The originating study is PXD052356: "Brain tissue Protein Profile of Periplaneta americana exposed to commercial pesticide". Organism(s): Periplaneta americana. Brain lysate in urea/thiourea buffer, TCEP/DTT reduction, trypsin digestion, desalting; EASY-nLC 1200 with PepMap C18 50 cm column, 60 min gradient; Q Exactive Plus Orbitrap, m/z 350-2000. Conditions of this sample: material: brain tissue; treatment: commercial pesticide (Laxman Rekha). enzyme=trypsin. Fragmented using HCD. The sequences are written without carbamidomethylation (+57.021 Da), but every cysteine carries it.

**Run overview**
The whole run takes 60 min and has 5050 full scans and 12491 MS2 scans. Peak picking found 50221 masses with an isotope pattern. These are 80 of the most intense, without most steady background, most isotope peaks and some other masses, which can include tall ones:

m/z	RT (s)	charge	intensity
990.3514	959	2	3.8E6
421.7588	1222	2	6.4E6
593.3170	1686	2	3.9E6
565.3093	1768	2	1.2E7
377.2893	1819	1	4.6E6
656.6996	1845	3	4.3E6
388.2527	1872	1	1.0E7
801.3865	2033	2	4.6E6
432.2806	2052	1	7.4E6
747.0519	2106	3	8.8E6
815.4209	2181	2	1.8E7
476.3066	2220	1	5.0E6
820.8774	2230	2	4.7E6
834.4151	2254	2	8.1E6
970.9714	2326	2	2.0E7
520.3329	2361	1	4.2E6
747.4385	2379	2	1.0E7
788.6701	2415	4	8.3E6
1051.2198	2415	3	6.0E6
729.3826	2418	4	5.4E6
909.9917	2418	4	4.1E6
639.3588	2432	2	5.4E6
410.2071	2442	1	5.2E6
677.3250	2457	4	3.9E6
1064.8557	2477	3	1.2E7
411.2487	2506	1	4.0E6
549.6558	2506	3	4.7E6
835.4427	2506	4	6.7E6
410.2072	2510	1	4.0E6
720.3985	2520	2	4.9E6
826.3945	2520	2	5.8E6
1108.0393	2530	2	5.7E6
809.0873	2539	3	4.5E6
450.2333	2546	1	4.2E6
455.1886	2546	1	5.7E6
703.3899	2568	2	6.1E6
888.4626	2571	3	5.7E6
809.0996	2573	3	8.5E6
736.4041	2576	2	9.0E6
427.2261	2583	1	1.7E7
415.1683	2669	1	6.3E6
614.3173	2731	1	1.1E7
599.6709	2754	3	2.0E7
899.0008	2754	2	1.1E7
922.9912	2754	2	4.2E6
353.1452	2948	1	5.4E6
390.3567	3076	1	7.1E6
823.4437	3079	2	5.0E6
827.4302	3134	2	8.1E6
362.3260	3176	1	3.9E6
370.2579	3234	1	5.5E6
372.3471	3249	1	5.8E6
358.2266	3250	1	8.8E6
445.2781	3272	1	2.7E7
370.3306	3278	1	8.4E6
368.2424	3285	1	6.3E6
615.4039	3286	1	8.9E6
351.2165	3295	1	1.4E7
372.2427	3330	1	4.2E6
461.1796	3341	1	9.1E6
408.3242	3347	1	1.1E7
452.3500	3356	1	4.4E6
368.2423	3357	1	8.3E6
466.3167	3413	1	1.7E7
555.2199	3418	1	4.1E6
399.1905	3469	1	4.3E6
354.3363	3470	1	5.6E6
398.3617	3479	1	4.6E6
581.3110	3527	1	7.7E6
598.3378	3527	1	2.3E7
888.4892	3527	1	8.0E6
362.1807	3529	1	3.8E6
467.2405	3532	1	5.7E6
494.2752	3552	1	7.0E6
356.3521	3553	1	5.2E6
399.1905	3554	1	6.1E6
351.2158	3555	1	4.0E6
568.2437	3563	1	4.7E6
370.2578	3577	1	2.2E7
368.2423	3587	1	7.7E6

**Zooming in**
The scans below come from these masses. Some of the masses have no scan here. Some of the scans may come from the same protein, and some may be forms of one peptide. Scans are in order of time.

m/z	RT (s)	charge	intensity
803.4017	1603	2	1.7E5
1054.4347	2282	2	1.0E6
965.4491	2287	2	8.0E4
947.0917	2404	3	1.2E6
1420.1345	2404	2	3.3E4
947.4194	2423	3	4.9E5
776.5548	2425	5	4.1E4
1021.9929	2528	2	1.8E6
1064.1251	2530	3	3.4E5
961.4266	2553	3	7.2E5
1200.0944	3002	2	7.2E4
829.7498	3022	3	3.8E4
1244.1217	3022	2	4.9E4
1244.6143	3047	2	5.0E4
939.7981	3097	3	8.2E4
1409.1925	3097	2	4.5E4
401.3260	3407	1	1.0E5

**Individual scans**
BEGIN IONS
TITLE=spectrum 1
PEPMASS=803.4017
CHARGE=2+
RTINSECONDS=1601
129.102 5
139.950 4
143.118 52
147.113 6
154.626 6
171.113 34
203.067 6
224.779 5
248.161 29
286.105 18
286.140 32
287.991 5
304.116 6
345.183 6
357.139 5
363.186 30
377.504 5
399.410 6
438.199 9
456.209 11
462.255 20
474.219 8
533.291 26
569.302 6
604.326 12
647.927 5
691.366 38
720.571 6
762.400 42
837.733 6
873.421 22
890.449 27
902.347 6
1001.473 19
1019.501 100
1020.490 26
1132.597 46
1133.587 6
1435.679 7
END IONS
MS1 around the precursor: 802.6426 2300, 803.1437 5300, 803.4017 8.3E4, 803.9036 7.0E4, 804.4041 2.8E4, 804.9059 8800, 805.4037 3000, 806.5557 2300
Putative IDs: {"AVDSTIEQASAAVDTK": "very strong, 99%"}
Interpreted peaks: 129.102 y1-H2O | 143.118 a2 | 147.113 y1 | 171.113 b2 | 203.067 internal DS | 248.161 y2 | 286.105 internal DST-H2O | 286.140 b3 | 304.116 internal DST | 345.183 y3-H2O | 363.186 y3 | 456.209 b5-H2O | 462.255 y4 | 474.219 b5 | 533.291 y5 | 569.302 b6-H2O | 604.326 y6 | 691.366 y7 | 762.400 y8 | 873.421 y9-NH3 | 890.449 y9 | 1001.473 y10-H2O | 1019.501 y10 | 1132.597 y11 | 1435.679 y14

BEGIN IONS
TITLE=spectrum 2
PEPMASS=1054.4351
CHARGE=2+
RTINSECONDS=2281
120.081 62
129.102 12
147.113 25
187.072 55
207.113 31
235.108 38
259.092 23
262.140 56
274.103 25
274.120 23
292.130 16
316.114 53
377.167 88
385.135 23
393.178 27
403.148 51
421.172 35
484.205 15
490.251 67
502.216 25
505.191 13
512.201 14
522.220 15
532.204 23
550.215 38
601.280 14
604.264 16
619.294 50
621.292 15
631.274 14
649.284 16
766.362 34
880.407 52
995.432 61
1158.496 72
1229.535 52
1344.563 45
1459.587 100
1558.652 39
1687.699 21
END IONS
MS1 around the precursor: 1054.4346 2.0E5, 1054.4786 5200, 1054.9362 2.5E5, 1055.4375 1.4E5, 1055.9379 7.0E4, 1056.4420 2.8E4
Putative IDs: {"FSGEEVDDAYDNFEIDDK": "very strong, 99%"}
Interpreted peaks: 120.081 imm(F) | 129.102 y1-H2O | 147.113 y1 | 187.072 internal GE | 207.113 a2 | 235.108 b2 | 259.092 internal EE | 262.140 y2 | 274.103 internal SGE | 274.120 b3-H2O | 292.130 b3 | 316.114 internal GEE | 377.167 y3 | 393.178 a4 | 403.148 internal SGEE | 421.172 b4 | 490.251 y4 | 522.220 a5 | 532.204 b5-H2O | 550.215 b5 | 601.280 y5-H2O | 619.294 y5 | 621.292 a6 | 631.274 b6-H2O | 649.284 b6 | 766.362 y6 | 880.407 y7 | 995.432 y8 | 1158.496 y9 | 1229.535 y10 | 1344.563 y11 | 1459.587 y12 | 1558.652 y13 | 1687.699 y14

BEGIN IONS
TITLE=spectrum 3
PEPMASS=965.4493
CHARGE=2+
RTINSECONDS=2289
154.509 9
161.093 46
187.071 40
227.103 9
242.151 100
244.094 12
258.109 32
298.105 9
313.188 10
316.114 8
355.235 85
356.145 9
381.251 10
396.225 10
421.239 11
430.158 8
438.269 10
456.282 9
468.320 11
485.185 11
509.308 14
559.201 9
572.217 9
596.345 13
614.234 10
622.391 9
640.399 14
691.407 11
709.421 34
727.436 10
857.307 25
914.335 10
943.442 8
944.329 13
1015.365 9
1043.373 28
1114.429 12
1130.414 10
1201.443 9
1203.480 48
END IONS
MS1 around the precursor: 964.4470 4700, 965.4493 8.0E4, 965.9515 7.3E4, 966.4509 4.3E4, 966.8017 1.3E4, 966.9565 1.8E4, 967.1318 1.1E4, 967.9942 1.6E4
Putative IDs: {"IQLLTASPEEEEGGEGEAA": "strong, 90%"}
Interpreted peaks: 161.093 y2 | 187.071 internal EG | 227.103 internal PE | 242.151 b2 | 244.094 internal EGG | 258.109 internal GEA | 298.105 internal EEG-H2O | 316.114 internal EEG | 355.235 b3 | 356.145 internal PEE | 456.282 internal QLLT | 468.320 b4 | 614.234 internal PEEEE | 622.391 b6-H2O | 640.399 b6 | 709.421 b7-H2O | 727.436 b7

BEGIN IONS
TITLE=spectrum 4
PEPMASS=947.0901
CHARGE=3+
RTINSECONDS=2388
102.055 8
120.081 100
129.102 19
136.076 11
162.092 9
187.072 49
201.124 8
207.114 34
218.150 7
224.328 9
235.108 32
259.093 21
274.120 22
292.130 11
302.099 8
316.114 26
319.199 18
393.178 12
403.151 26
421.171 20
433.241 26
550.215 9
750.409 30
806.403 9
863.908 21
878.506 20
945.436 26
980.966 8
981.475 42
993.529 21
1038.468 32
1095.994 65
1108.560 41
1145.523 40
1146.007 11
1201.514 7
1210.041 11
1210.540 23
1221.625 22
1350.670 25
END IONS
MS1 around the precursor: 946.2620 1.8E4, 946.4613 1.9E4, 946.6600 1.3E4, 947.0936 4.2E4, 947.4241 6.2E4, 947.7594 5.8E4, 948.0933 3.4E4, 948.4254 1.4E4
Compared with scan 2, this peptide measures about 731.39 Da heavier. The peaks in common include scan 2's b2, b3, b4 and b5. Moved by the same mass: scan 2's y1 to 878.506 (y8 here), y2 to 993.529 (y9 here), y3 to 1108.560 (y10 here), y4 to 1221.625 (y11 here), y5 to 1350.670 (y12 here).
Putative IDs: {"FSGEEVDDAYDNFEIDDKGFINTAK": "very strong, 99%"}
Interpreted peaks: 102.055 imm(E) | 120.081 imm(F) | 129.102 y1-H2O | 136.076 imm(Y) | 187.072 internal GE | 201.124 y2-NH3 | 207.114 a2 | 218.150 y2 | 235.108 b2 | 259.093 internal EE | 274.120 b3-H2O | 292.130 b3 | 302.099 internal DDA | 316.114 internal GEE | 319.199 y3 | 393.178 a4 | 421.171 b4 | 433.241 y4 | 550.215 b5 | 750.409 y7 | 806.403 y14^2+ | 863.908 y15^2+ | 878.506 y8 | 945.436 y16^2+ | 980.966 y17^2+ | 993.529 y9 | 1038.468 y18^2+ | 1095.994 y19^2+ | 1108.560 y10 | 1145.523 y20^2+ | 1201.514 y21-NH3^2+ | 1210.041 y21^2+ | 1210.540 y21^2+ M+1 | 1221.625 y11 | 1350.670 y12

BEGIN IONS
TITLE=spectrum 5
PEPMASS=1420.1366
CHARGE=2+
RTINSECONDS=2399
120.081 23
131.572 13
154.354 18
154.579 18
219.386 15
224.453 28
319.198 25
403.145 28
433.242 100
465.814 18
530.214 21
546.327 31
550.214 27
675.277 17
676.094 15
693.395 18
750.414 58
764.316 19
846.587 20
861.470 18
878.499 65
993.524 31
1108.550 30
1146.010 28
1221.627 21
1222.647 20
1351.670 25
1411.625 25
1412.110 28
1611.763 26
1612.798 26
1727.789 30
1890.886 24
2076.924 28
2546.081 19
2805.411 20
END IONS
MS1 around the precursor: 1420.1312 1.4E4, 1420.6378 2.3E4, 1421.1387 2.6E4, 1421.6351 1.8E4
Same neutral mass as scan 4, in a different charge state and at about the same time. Shared peaks include scan 4's b5, y3, y4, y7, y8, y9, y10 and y11.
Putative IDs: {"FSGEEVDDAYDNFEIDDKGFINTAK": "strong, 90%"}
Interpreted peaks: 120.081 imm(F) | 319.198 y3 | 403.145 internal SGEE | 433.242 y4 | 546.327 y5 | 550.214 b5 | 693.395 y6 | 750.414 y7 | 764.316 b7 | 861.470 y8-NH3 | 878.499 y8 | 993.524 y9 | 1108.550 y10 | 1221.627 y11 | 1411.625 precursor-NH3^2+

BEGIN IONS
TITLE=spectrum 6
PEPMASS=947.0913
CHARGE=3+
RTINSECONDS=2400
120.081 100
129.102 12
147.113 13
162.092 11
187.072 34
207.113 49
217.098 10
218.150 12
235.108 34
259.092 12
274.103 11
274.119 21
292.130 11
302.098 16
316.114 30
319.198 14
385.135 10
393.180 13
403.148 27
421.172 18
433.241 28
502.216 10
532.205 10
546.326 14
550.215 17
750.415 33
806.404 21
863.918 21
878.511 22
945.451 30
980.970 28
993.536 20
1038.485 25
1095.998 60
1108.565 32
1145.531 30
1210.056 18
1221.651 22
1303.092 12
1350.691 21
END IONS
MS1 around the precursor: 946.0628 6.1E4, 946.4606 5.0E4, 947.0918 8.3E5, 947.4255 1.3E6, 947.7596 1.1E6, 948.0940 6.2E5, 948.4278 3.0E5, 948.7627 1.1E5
Same precursor as scan 4 and at about the same time. Recurring here: that scan's y14^2+, y15^2+, y16^2+, y17^2+, y18^2+, y19^2+, y20^2+ and y21^2+.
Putative IDs: {"FSGEEVDDAYDNFEIDDKGFINTAK": "very strong, 99%"}
Interpreted peaks: 120.081 imm(F) | 129.102 y1-H2O | 147.113 y1 | 187.072 internal GE | 207.113 a2 | 217.098 b2-H2O | 218.150 y2 | 235.108 b2 | 259.092 internal EE | 274.103 internal SGE | 274.119 b3-H2O | 292.130 b3 | 302.098 internal DDA | 316.114 internal GEE | 319.198 y3 | 393.180 a4 | 403.148 internal SGEE | 421.172 b4 | 433.241 y4 | 532.205 b5-H2O | 546.326 y5 | 550.215 b5 | 750.415 y7 | 806.404 y14^2+ | 863.918 y15^2+ | 878.511 y8 | 945.451 y16^2+ | 980.970 y17^2+ | 993.536 y9 | 1038.485 y18^2+ | 1095.998 y19^2+ | 1108.565 y10 | 1145.531 y20^2+ | 1210.056 y21^2+ | 1221.651 y11 | 1303.092 y23^2+ | 1350.691 y12

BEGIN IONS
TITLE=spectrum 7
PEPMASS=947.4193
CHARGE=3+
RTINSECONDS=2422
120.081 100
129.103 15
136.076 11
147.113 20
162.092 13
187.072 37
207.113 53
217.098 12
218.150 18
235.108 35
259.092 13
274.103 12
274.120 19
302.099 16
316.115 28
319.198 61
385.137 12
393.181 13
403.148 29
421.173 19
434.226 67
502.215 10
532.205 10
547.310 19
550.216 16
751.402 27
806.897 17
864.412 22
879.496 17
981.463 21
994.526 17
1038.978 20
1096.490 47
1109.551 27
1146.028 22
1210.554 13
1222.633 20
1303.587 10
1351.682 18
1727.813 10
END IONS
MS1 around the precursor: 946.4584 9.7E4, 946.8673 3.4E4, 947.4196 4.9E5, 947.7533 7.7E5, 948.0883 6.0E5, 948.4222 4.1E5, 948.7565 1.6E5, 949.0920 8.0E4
Against scan 5, this peptide measures about 0.98 Da heavier. The peaks in common include scan 5's b5 and y3. Shifted by that mass: that scan's y4 to 434.226, y5 to 547.310, y7 to 751.402, y8 to 879.496, y10 to 1109.551.
Putative IDs: {"FSGEEVDDAYDNFEIDDKGFIN[Deamidated]TAK": "very strong, 99%"}
Interpreted peaks: 120.081 imm(F) | 129.103 y1-H2O | 136.076 imm(Y) | 147.113 y1 | 187.072 internal GE | 207.113 a2 | 217.098 b2-H2O | 218.150 y2 | 235.108 b2 | 259.092 internal EE | 274.103 internal SGE | 274.120 b3-H2O | 302.099 internal DDA | 316.115 internal GEE | 319.198 y3 | 393.181 a4 | 403.148 internal SGEE | 421.173 b4 | 434.226 y4 | 532.205 b5-H2O | 547.310 y5 | 550.216 b5 | 751.402 y7 | 806.897 y14^2+ | 864.412 y15^2+ | 879.496 y8 | 981.463 y17^2+ | 994.526 y9 | 1038.978 y18^2+ | 1096.490 y19^2+ | 1109.551 y10 | 1146.028 y20^2+ | 1210.554 y21^2+ | 1222.633 y11 | 1303.587 y23^2+ | 1351.682 y12 | 1727.813 y15

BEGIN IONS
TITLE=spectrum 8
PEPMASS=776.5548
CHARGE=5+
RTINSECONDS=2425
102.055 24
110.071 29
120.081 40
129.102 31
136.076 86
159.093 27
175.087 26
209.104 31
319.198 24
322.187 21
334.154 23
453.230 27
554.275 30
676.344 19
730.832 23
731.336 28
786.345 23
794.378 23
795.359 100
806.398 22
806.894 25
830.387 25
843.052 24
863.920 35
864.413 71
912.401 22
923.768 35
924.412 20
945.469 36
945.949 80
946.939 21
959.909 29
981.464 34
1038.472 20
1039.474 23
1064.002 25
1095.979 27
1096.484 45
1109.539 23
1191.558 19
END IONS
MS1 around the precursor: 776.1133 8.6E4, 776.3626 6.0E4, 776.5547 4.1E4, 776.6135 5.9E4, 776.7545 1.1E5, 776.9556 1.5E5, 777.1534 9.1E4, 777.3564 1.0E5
Relative to scan 6, the neutral mass is about 1039.49 Da heavier. Shared peaks include that scan's y3, y14^2+, y15^2+, y18^2+ and y19^2+.
Putative IDs: {"HALMTWGDKFSGEEVDDAYDNFEIDDKGFINTAK": "strong, 90%"}
Interpreted peaks: 102.055 imm(E) | 110.071 imm(H) | 120.081 imm(F) | 129.102 y1-H2O | 136.076 imm(Y) | 159.093 imm(W) | 209.104 b2 | 319.198 y3 | 322.187 b3 | 453.230 b4 | 554.275 b5 | 730.832 b13^2+ | 731.336 b13^2+ M+1 | 786.345 b14-H2O^2+ | 795.359 b14^2+ | 806.398 y14^2+ | 806.894 y14^2+ M+1 | 863.920 y15^2+ | 912.401 b8 | 924.412 b24^3+ | 959.909 b17^2+ | 1038.472 y18^2+ | 1095.979 y19^2+ | 1096.484 y19^2+ M+1

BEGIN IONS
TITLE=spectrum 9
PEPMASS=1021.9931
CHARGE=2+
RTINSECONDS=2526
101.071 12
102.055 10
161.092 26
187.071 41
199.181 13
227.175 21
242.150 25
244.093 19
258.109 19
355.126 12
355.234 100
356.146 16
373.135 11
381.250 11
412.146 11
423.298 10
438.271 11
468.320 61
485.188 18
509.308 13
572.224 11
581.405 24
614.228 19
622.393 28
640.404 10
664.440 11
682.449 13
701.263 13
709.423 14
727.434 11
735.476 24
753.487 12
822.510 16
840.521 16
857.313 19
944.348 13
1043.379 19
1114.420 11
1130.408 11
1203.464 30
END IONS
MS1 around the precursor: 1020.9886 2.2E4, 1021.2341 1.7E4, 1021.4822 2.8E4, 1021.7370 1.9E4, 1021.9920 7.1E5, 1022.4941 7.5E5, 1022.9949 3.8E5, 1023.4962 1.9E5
Relative to scan 3, the neutral mass is about 113.09 Da heavier. Recurring here: scan 3's y2. Moved by the same mass: scan 3's b2 to 355.234 (b3 here), b3 to 468.320 (b4 here), b4 to 581.405 (b5 here), b6 to 753.487 (b7 here), b7 to 840.521 (b8 here).
Putative IDs: {"LIQLLTASPEEEEGGEGEAA": "strong, 90%"}
Interpreted peaks: 101.071 imm(Q) | 102.055 imm(E) | 161.092 y2 | 187.071 internal EG | 199.181 a2 | 227.175 b2 | 242.150 internal IQ | 244.093 internal EGG | 258.109 internal GEA | 355.234 b3 | 356.146 internal PEE | 373.135 internal EEGG | 468.320 b4 | 485.188 internal PEEE | 581.405 b5 | 614.228 internal PEEEE | 664.440 b6-H2O | 682.449 b6 | 735.476 b7-H2O | 753.487 b7 | 822.510 b8-H2O | 840.521 b8 | 1203.464 y12

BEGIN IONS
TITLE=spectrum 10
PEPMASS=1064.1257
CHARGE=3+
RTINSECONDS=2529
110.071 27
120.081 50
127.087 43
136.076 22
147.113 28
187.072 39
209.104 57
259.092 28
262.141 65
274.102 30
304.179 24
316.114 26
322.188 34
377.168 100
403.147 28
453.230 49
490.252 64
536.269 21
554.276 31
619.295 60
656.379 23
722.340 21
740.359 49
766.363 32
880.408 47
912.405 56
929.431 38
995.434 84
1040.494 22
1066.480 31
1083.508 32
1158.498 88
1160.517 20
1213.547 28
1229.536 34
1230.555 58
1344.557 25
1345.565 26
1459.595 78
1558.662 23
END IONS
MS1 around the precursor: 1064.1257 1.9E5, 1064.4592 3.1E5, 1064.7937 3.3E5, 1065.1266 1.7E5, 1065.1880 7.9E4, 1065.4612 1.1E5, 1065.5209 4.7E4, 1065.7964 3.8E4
Relative to scan 8, the neutral mass is about 688.38 Da lighter. Recurring here: scan 8's b2, b3, b4, b5 and b8.
Putative IDs: {"HALMTWGDK[Carbamyl]FSGEEVDDAYDNFEIDDK": "strong, 90%"}
Interpreted peaks: 110.071 imm(H) | 120.081 imm(F) | 136.076 imm(Y) | 147.113 y1 | 187.072 internal GE | 209.104 b2 | 259.092 internal EE | 262.141 y2 | 274.102 internal SGE | 304.179 b3-H2O | 316.114 internal GEE | 322.188 b3 | 377.168 y3 | 403.147 internal SGEE | 453.230 b4 | 490.252 y4 | 536.269 b5-H2O | 554.276 b5 | 619.295 y5 | 722.340 b6-H2O | 740.359 b6 | 766.363 y6 | 880.408 y7 | 912.405 b8 | 995.434 y8 | 1066.480 b9-NH3 | 1083.508 b9 | 1158.498 y9 | 1213.547 b10-NH3 | 1229.536 y10 | 1344.557 y11 | 1345.565 y11 M+1 | 1459.595 y12 | 1558.662 y13

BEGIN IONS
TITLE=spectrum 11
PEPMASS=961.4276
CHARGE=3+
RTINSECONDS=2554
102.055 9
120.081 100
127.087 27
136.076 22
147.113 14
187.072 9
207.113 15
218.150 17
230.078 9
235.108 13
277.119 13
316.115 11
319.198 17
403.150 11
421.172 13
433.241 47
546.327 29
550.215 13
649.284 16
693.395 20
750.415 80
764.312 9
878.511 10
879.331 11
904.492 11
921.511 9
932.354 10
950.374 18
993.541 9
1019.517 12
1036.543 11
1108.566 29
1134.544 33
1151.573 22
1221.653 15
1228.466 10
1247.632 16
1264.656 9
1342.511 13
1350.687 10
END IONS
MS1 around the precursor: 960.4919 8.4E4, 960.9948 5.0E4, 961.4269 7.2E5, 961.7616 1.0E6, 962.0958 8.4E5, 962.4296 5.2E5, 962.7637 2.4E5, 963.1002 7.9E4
Compared with scan 5, this peptide measures about 43.00 Da heavier. The peaks in common include that scan's b5, b7, y3, y4, y5, y6 and y7. Shifted by that mass: that scan's y8 to 921.511, y9 to 1036.543, y10 to 1151.573, y11 to 1264.656.
Putative IDs: {"FSGEEVDDAYDNFEIDDK[Carbamyl]GFINTAK": "strong, 90%"}
Interpreted peaks: 102.055 imm(E) | 120.081 imm(F) | 136.076 imm(Y) | 147.113 y1 | 187.072 internal GE | 207.113 a2 | 218.150 y2 | 230.078 internal DN | 235.108 b2 | 277.119 internal FE | 316.115 internal GEE | 319.198 y3 | 421.172 b4 | 433.241 y4 | 546.327 y5 | 550.215 b5 | 649.284 b6 | 693.395 y6 | 750.415 y7 | 764.312 b7 | 879.331 b8 | 904.492 y8-NH3 | 921.511 y8 | 950.374 b9 | 1019.517 y9-NH3 | 1036.543 y9 | 1134.544 y10-NH3 | 1151.573 y10 | 1228.466 b11 | 1247.632 y11-NH3 | 1264.656 y11 | 1342.511 b12

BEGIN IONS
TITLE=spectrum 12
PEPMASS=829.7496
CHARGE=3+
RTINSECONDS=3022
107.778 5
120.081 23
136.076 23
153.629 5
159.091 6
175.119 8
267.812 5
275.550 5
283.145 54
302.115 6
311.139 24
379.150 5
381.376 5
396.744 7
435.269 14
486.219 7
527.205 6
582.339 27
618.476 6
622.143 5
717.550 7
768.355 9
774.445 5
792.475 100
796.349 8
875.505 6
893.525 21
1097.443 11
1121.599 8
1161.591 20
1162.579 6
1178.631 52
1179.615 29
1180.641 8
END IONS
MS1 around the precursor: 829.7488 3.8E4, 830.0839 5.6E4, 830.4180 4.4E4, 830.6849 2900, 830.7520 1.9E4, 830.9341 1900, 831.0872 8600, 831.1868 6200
Putative IDs: {"FYAEDGIWDLVGNNTPIFFIR": "very strong, 99%"}
Interpreted peaks: 120.081 imm(F) | 136.076 imm(Y) | 159.091 imm(W) | 175.119 y1 | 283.145 a2 | 302.115 internal WD | 311.139 b2 | 396.744 y6^2+ | 435.269 y3 | 582.339 y4 | 768.355 a7 | 792.475 y6 | 796.349 b7 | 875.505 y7-H2O | 893.525 y7 | 1097.443 b9 | 1121.599 y9 | 1161.591 y10-NH3 | 1178.631 y10

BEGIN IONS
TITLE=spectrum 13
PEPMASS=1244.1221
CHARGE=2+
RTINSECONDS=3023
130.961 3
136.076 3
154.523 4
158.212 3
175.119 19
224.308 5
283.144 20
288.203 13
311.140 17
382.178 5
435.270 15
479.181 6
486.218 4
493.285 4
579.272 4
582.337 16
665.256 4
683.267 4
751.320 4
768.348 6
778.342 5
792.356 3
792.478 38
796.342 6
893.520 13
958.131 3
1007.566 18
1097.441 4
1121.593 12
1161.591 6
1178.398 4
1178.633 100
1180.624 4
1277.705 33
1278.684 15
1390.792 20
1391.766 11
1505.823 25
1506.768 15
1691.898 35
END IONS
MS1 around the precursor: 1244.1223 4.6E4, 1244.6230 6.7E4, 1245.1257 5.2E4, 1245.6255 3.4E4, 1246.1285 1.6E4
Same neutral mass as scan 12, in a different charge state and at about the same time. The peaks in common include that scan's b9, y1, y3, y4, y6, y7, y9 and y10.
Putative IDs: {"FYAEDGIWDLVGNNTPIFFIR": "very strong, 99%"}
Interpreted peaks: 136.076 imm(Y) | 175.119 y1 | 283.144 a2 | 288.203 y2 | 311.140 b2 | 382.178 b3 | 435.270 y3 | 479.181 internal YAED | 582.337 y4 | 665.256 b6-H2O | 683.267 b6 | 778.342 b7-H2O | 792.478 y6 | 796.342 b7 | 893.520 y7 | 1007.566 y8 | 1097.441 b9 | 1121.593 y9 | 1161.591 y10-NH3 | 1178.633 y10 | 1277.705 y11 | 1390.792 y12 | 1505.823 y13 | 1691.898 y14

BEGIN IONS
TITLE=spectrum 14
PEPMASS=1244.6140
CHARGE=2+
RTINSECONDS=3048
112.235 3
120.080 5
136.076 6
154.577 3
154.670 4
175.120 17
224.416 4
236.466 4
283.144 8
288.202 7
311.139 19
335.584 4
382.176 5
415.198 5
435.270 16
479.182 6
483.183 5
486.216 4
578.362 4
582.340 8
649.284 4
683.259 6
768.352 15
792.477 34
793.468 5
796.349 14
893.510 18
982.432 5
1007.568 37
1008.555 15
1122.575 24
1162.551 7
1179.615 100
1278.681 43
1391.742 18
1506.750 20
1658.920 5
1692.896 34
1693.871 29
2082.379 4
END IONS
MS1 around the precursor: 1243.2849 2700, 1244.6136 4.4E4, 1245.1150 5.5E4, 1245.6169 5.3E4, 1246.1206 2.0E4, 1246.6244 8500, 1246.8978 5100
Compared with scan 13, the neutral mass is about 0.98 Da heavier. Recurring here: that scan's b7, y1, y2, y3, y4, y6, y7 and y8. Moved by the same mass: that scan's y10 to 1179.615, y11 to 1278.681, y14 to 1692.896.
Putative IDs: {"FYAEDGIWDLVGN[Deamidated]NTPIFFIR": "weak, 55%", "FYAEDGIWDLVGNN[Deamidated]TPIFFIR": "weak, 45%"}
Same sequence; the site is what is uncertain.
Interpreted peaks under the best match: 120.080 imm(F) | 136.076 imm(Y) | 175.120 y1 | 283.144 a2 | 288.202 y2 | 311.139 b2 | 382.176 b3 | 415.198 internal IWD | 435.270 y3 | 582.340 y4 | 683.259 b6 | 768.352 a7 | 792.477 y6 | 796.349 b7 | 893.510 y7 | 982.432 b8 | 1007.568 y8 | 1162.551 y20-NH3^2+ | 1179.615 y10 | 1278.681 y11 | 1692.896 y14

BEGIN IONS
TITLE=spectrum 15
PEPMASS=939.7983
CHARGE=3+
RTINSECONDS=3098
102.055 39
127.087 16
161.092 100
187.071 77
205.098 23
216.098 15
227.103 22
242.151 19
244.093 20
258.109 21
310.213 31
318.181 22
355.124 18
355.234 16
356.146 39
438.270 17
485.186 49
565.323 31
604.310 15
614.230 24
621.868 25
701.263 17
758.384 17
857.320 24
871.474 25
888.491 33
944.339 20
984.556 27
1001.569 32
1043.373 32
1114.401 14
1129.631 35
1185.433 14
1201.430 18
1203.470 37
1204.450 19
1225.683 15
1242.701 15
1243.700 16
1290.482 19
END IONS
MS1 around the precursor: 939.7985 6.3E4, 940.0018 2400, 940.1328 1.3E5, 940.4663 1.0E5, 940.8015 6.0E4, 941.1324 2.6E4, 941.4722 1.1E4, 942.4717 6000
Putative IDs: {"GFINTAK[Carbamyl]LIQLLTASPEEEEGGEGEAA": "weak, 40%"}
Interpreted peaks: 102.055 imm(E) | 161.092 y2 | 187.071 internal EG | 205.098 b2 | 216.098 internal NT | 227.103 internal PE | 242.151 internal IQ | 244.093 internal EGG | 258.109 internal GEA | 318.181 b3 | 355.234 internal LIQ | 356.146 internal PEE | 485.186 internal PEEE | 565.323 b10^2+ | 604.310 b6 | 614.230 internal PEEEE | 621.868 b11^2+ | 701.263 y8-H2O | 758.384 b7-NH3 | 871.474 b8-NH3 | 888.491 b8 | 984.556 b9-NH3 | 1001.569 b9 | 1129.631 b10 | 1185.433 y12-H2O | 1203.470 y12 | 1225.683 b11-NH3 | 1242.701 b11 | 1243.700 b11 M+1 | 1290.482 y13

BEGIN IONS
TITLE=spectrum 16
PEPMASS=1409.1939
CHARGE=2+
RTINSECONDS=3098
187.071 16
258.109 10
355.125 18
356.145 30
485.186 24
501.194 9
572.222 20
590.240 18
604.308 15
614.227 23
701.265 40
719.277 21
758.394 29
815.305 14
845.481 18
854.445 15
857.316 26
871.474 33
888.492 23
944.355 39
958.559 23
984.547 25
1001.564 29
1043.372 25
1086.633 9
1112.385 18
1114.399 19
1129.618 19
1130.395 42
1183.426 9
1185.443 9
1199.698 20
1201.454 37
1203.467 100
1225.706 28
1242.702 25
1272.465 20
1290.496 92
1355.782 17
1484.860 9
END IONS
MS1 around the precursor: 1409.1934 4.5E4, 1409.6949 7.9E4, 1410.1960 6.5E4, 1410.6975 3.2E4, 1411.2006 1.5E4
Putative IDs: {"GFINTAK[Carbamyl]LIQLLTASPEEEEGGEGEAA": "weak, 40%"}
Interpreted peaks: 187.071 internal EG | 258.109 internal GEA | 356.145 internal PEE | 485.186 internal PEEE | 572.222 y7-H2O | 590.240 y7 | 604.308 b6 | 614.227 internal PEEEE | 701.265 y8-H2O | 719.277 y8 | 758.394 b7-NH3 | 871.474 b8-NH3 | 888.492 b8 | 984.547 b9-NH3 | 1001.564 b9 | 1129.618 b10 | 1185.443 y12-H2O | 1203.467 y12 | 1225.706 b11-NH3 | 1242.702 b11 | 1272.465 y13-H2O | 1290.496 y13 | 1355.782 b12

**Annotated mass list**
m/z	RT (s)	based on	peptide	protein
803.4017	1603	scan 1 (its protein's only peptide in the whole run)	AVDSTIEQASAAVDTK	Uncharacterized protein (A0ABQ8SZ47) (rests on one peptide)
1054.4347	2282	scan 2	FSGEEVDDAYDNFEIDDK	Putative Per a 8 allergen variant (A0A2P0XIZ1)
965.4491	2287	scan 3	IQLLTASPEEEEGGEGEAA	Putative Per a 8 allergen variant (A0A2P0XIZ1)
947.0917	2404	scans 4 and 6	FSGEEVDDAYDNFEIDDKGFINTAK	Putative Per a 8 allergen variant (A0A2P0XIZ1)
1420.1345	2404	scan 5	FSGEEVDDAYDNFEIDDKGFINTAK	Putative Per a 8 allergen variant (A0A2P0XIZ1)
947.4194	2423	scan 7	FSGEEVDDAYDNFEIDDKGFIN[Deamidated]TAK	Putative Per a 8 allergen variant (A0A2P0XIZ1)
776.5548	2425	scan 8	HALMTWGDKFSGEEVDDAYDNFEIDDKGFINTAK	Putative Per a 8 allergen variant (A0A2P0XIZ1)
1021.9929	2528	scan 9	LIQLLTASPEEEEGGEGEAA	Putative Per a 8 allergen variant (A0A2P0XIZ1)
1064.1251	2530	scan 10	HALMTWGDK[Carbamyl]FSGEEVDDAYDNFEIDDK	Putative Per a 8 allergen variant (A0A2P0XIZ1)
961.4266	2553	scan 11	FSGEEVDDAYDNFEIDDK[Carbamyl]GFINTAK	Putative Per a 8 allergen variant (A0A2P0XIZ1)
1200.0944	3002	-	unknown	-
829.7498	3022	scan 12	FYAEDGIWDLVGNNTPIFFIR	Catalase core domain-containing protein (A0ABQ8SQP9)
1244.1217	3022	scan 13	FYAEDGIWDLVGNNTPIFFIR	Catalase core domain-containing protein (A0ABQ8SQP9)
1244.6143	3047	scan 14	FYAEDGIWDLVGN[Deamidated]NTPIFFIR (site uncertain)	Catalase core domain-containing protein (A0ABQ8SQP9)
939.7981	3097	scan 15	GFINTAK[Carbamyl]LIQLLTASPEEEEGGEGEAA (only a guess)	Putative Per a 8 allergen variant (A0A2P0XIZ1), if the peptide is right
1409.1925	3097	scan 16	GFINTAK[Carbamyl]LIQLLTASPEEEEGGEGEAA (only a guess)	Putative Per a 8 allergen variant (A0A2P0XIZ1), if the peptide is right
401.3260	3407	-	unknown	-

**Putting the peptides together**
- Scans 2, 3, 4, 5, 6, 7, 8, 9, 10 and 11: 6 peptides of Putative Per a 8 allergen variant (A0A2P0XIZ1). These scans cover residues 155-208 of its 208 residues. Scans 15 and 16 may belong here too.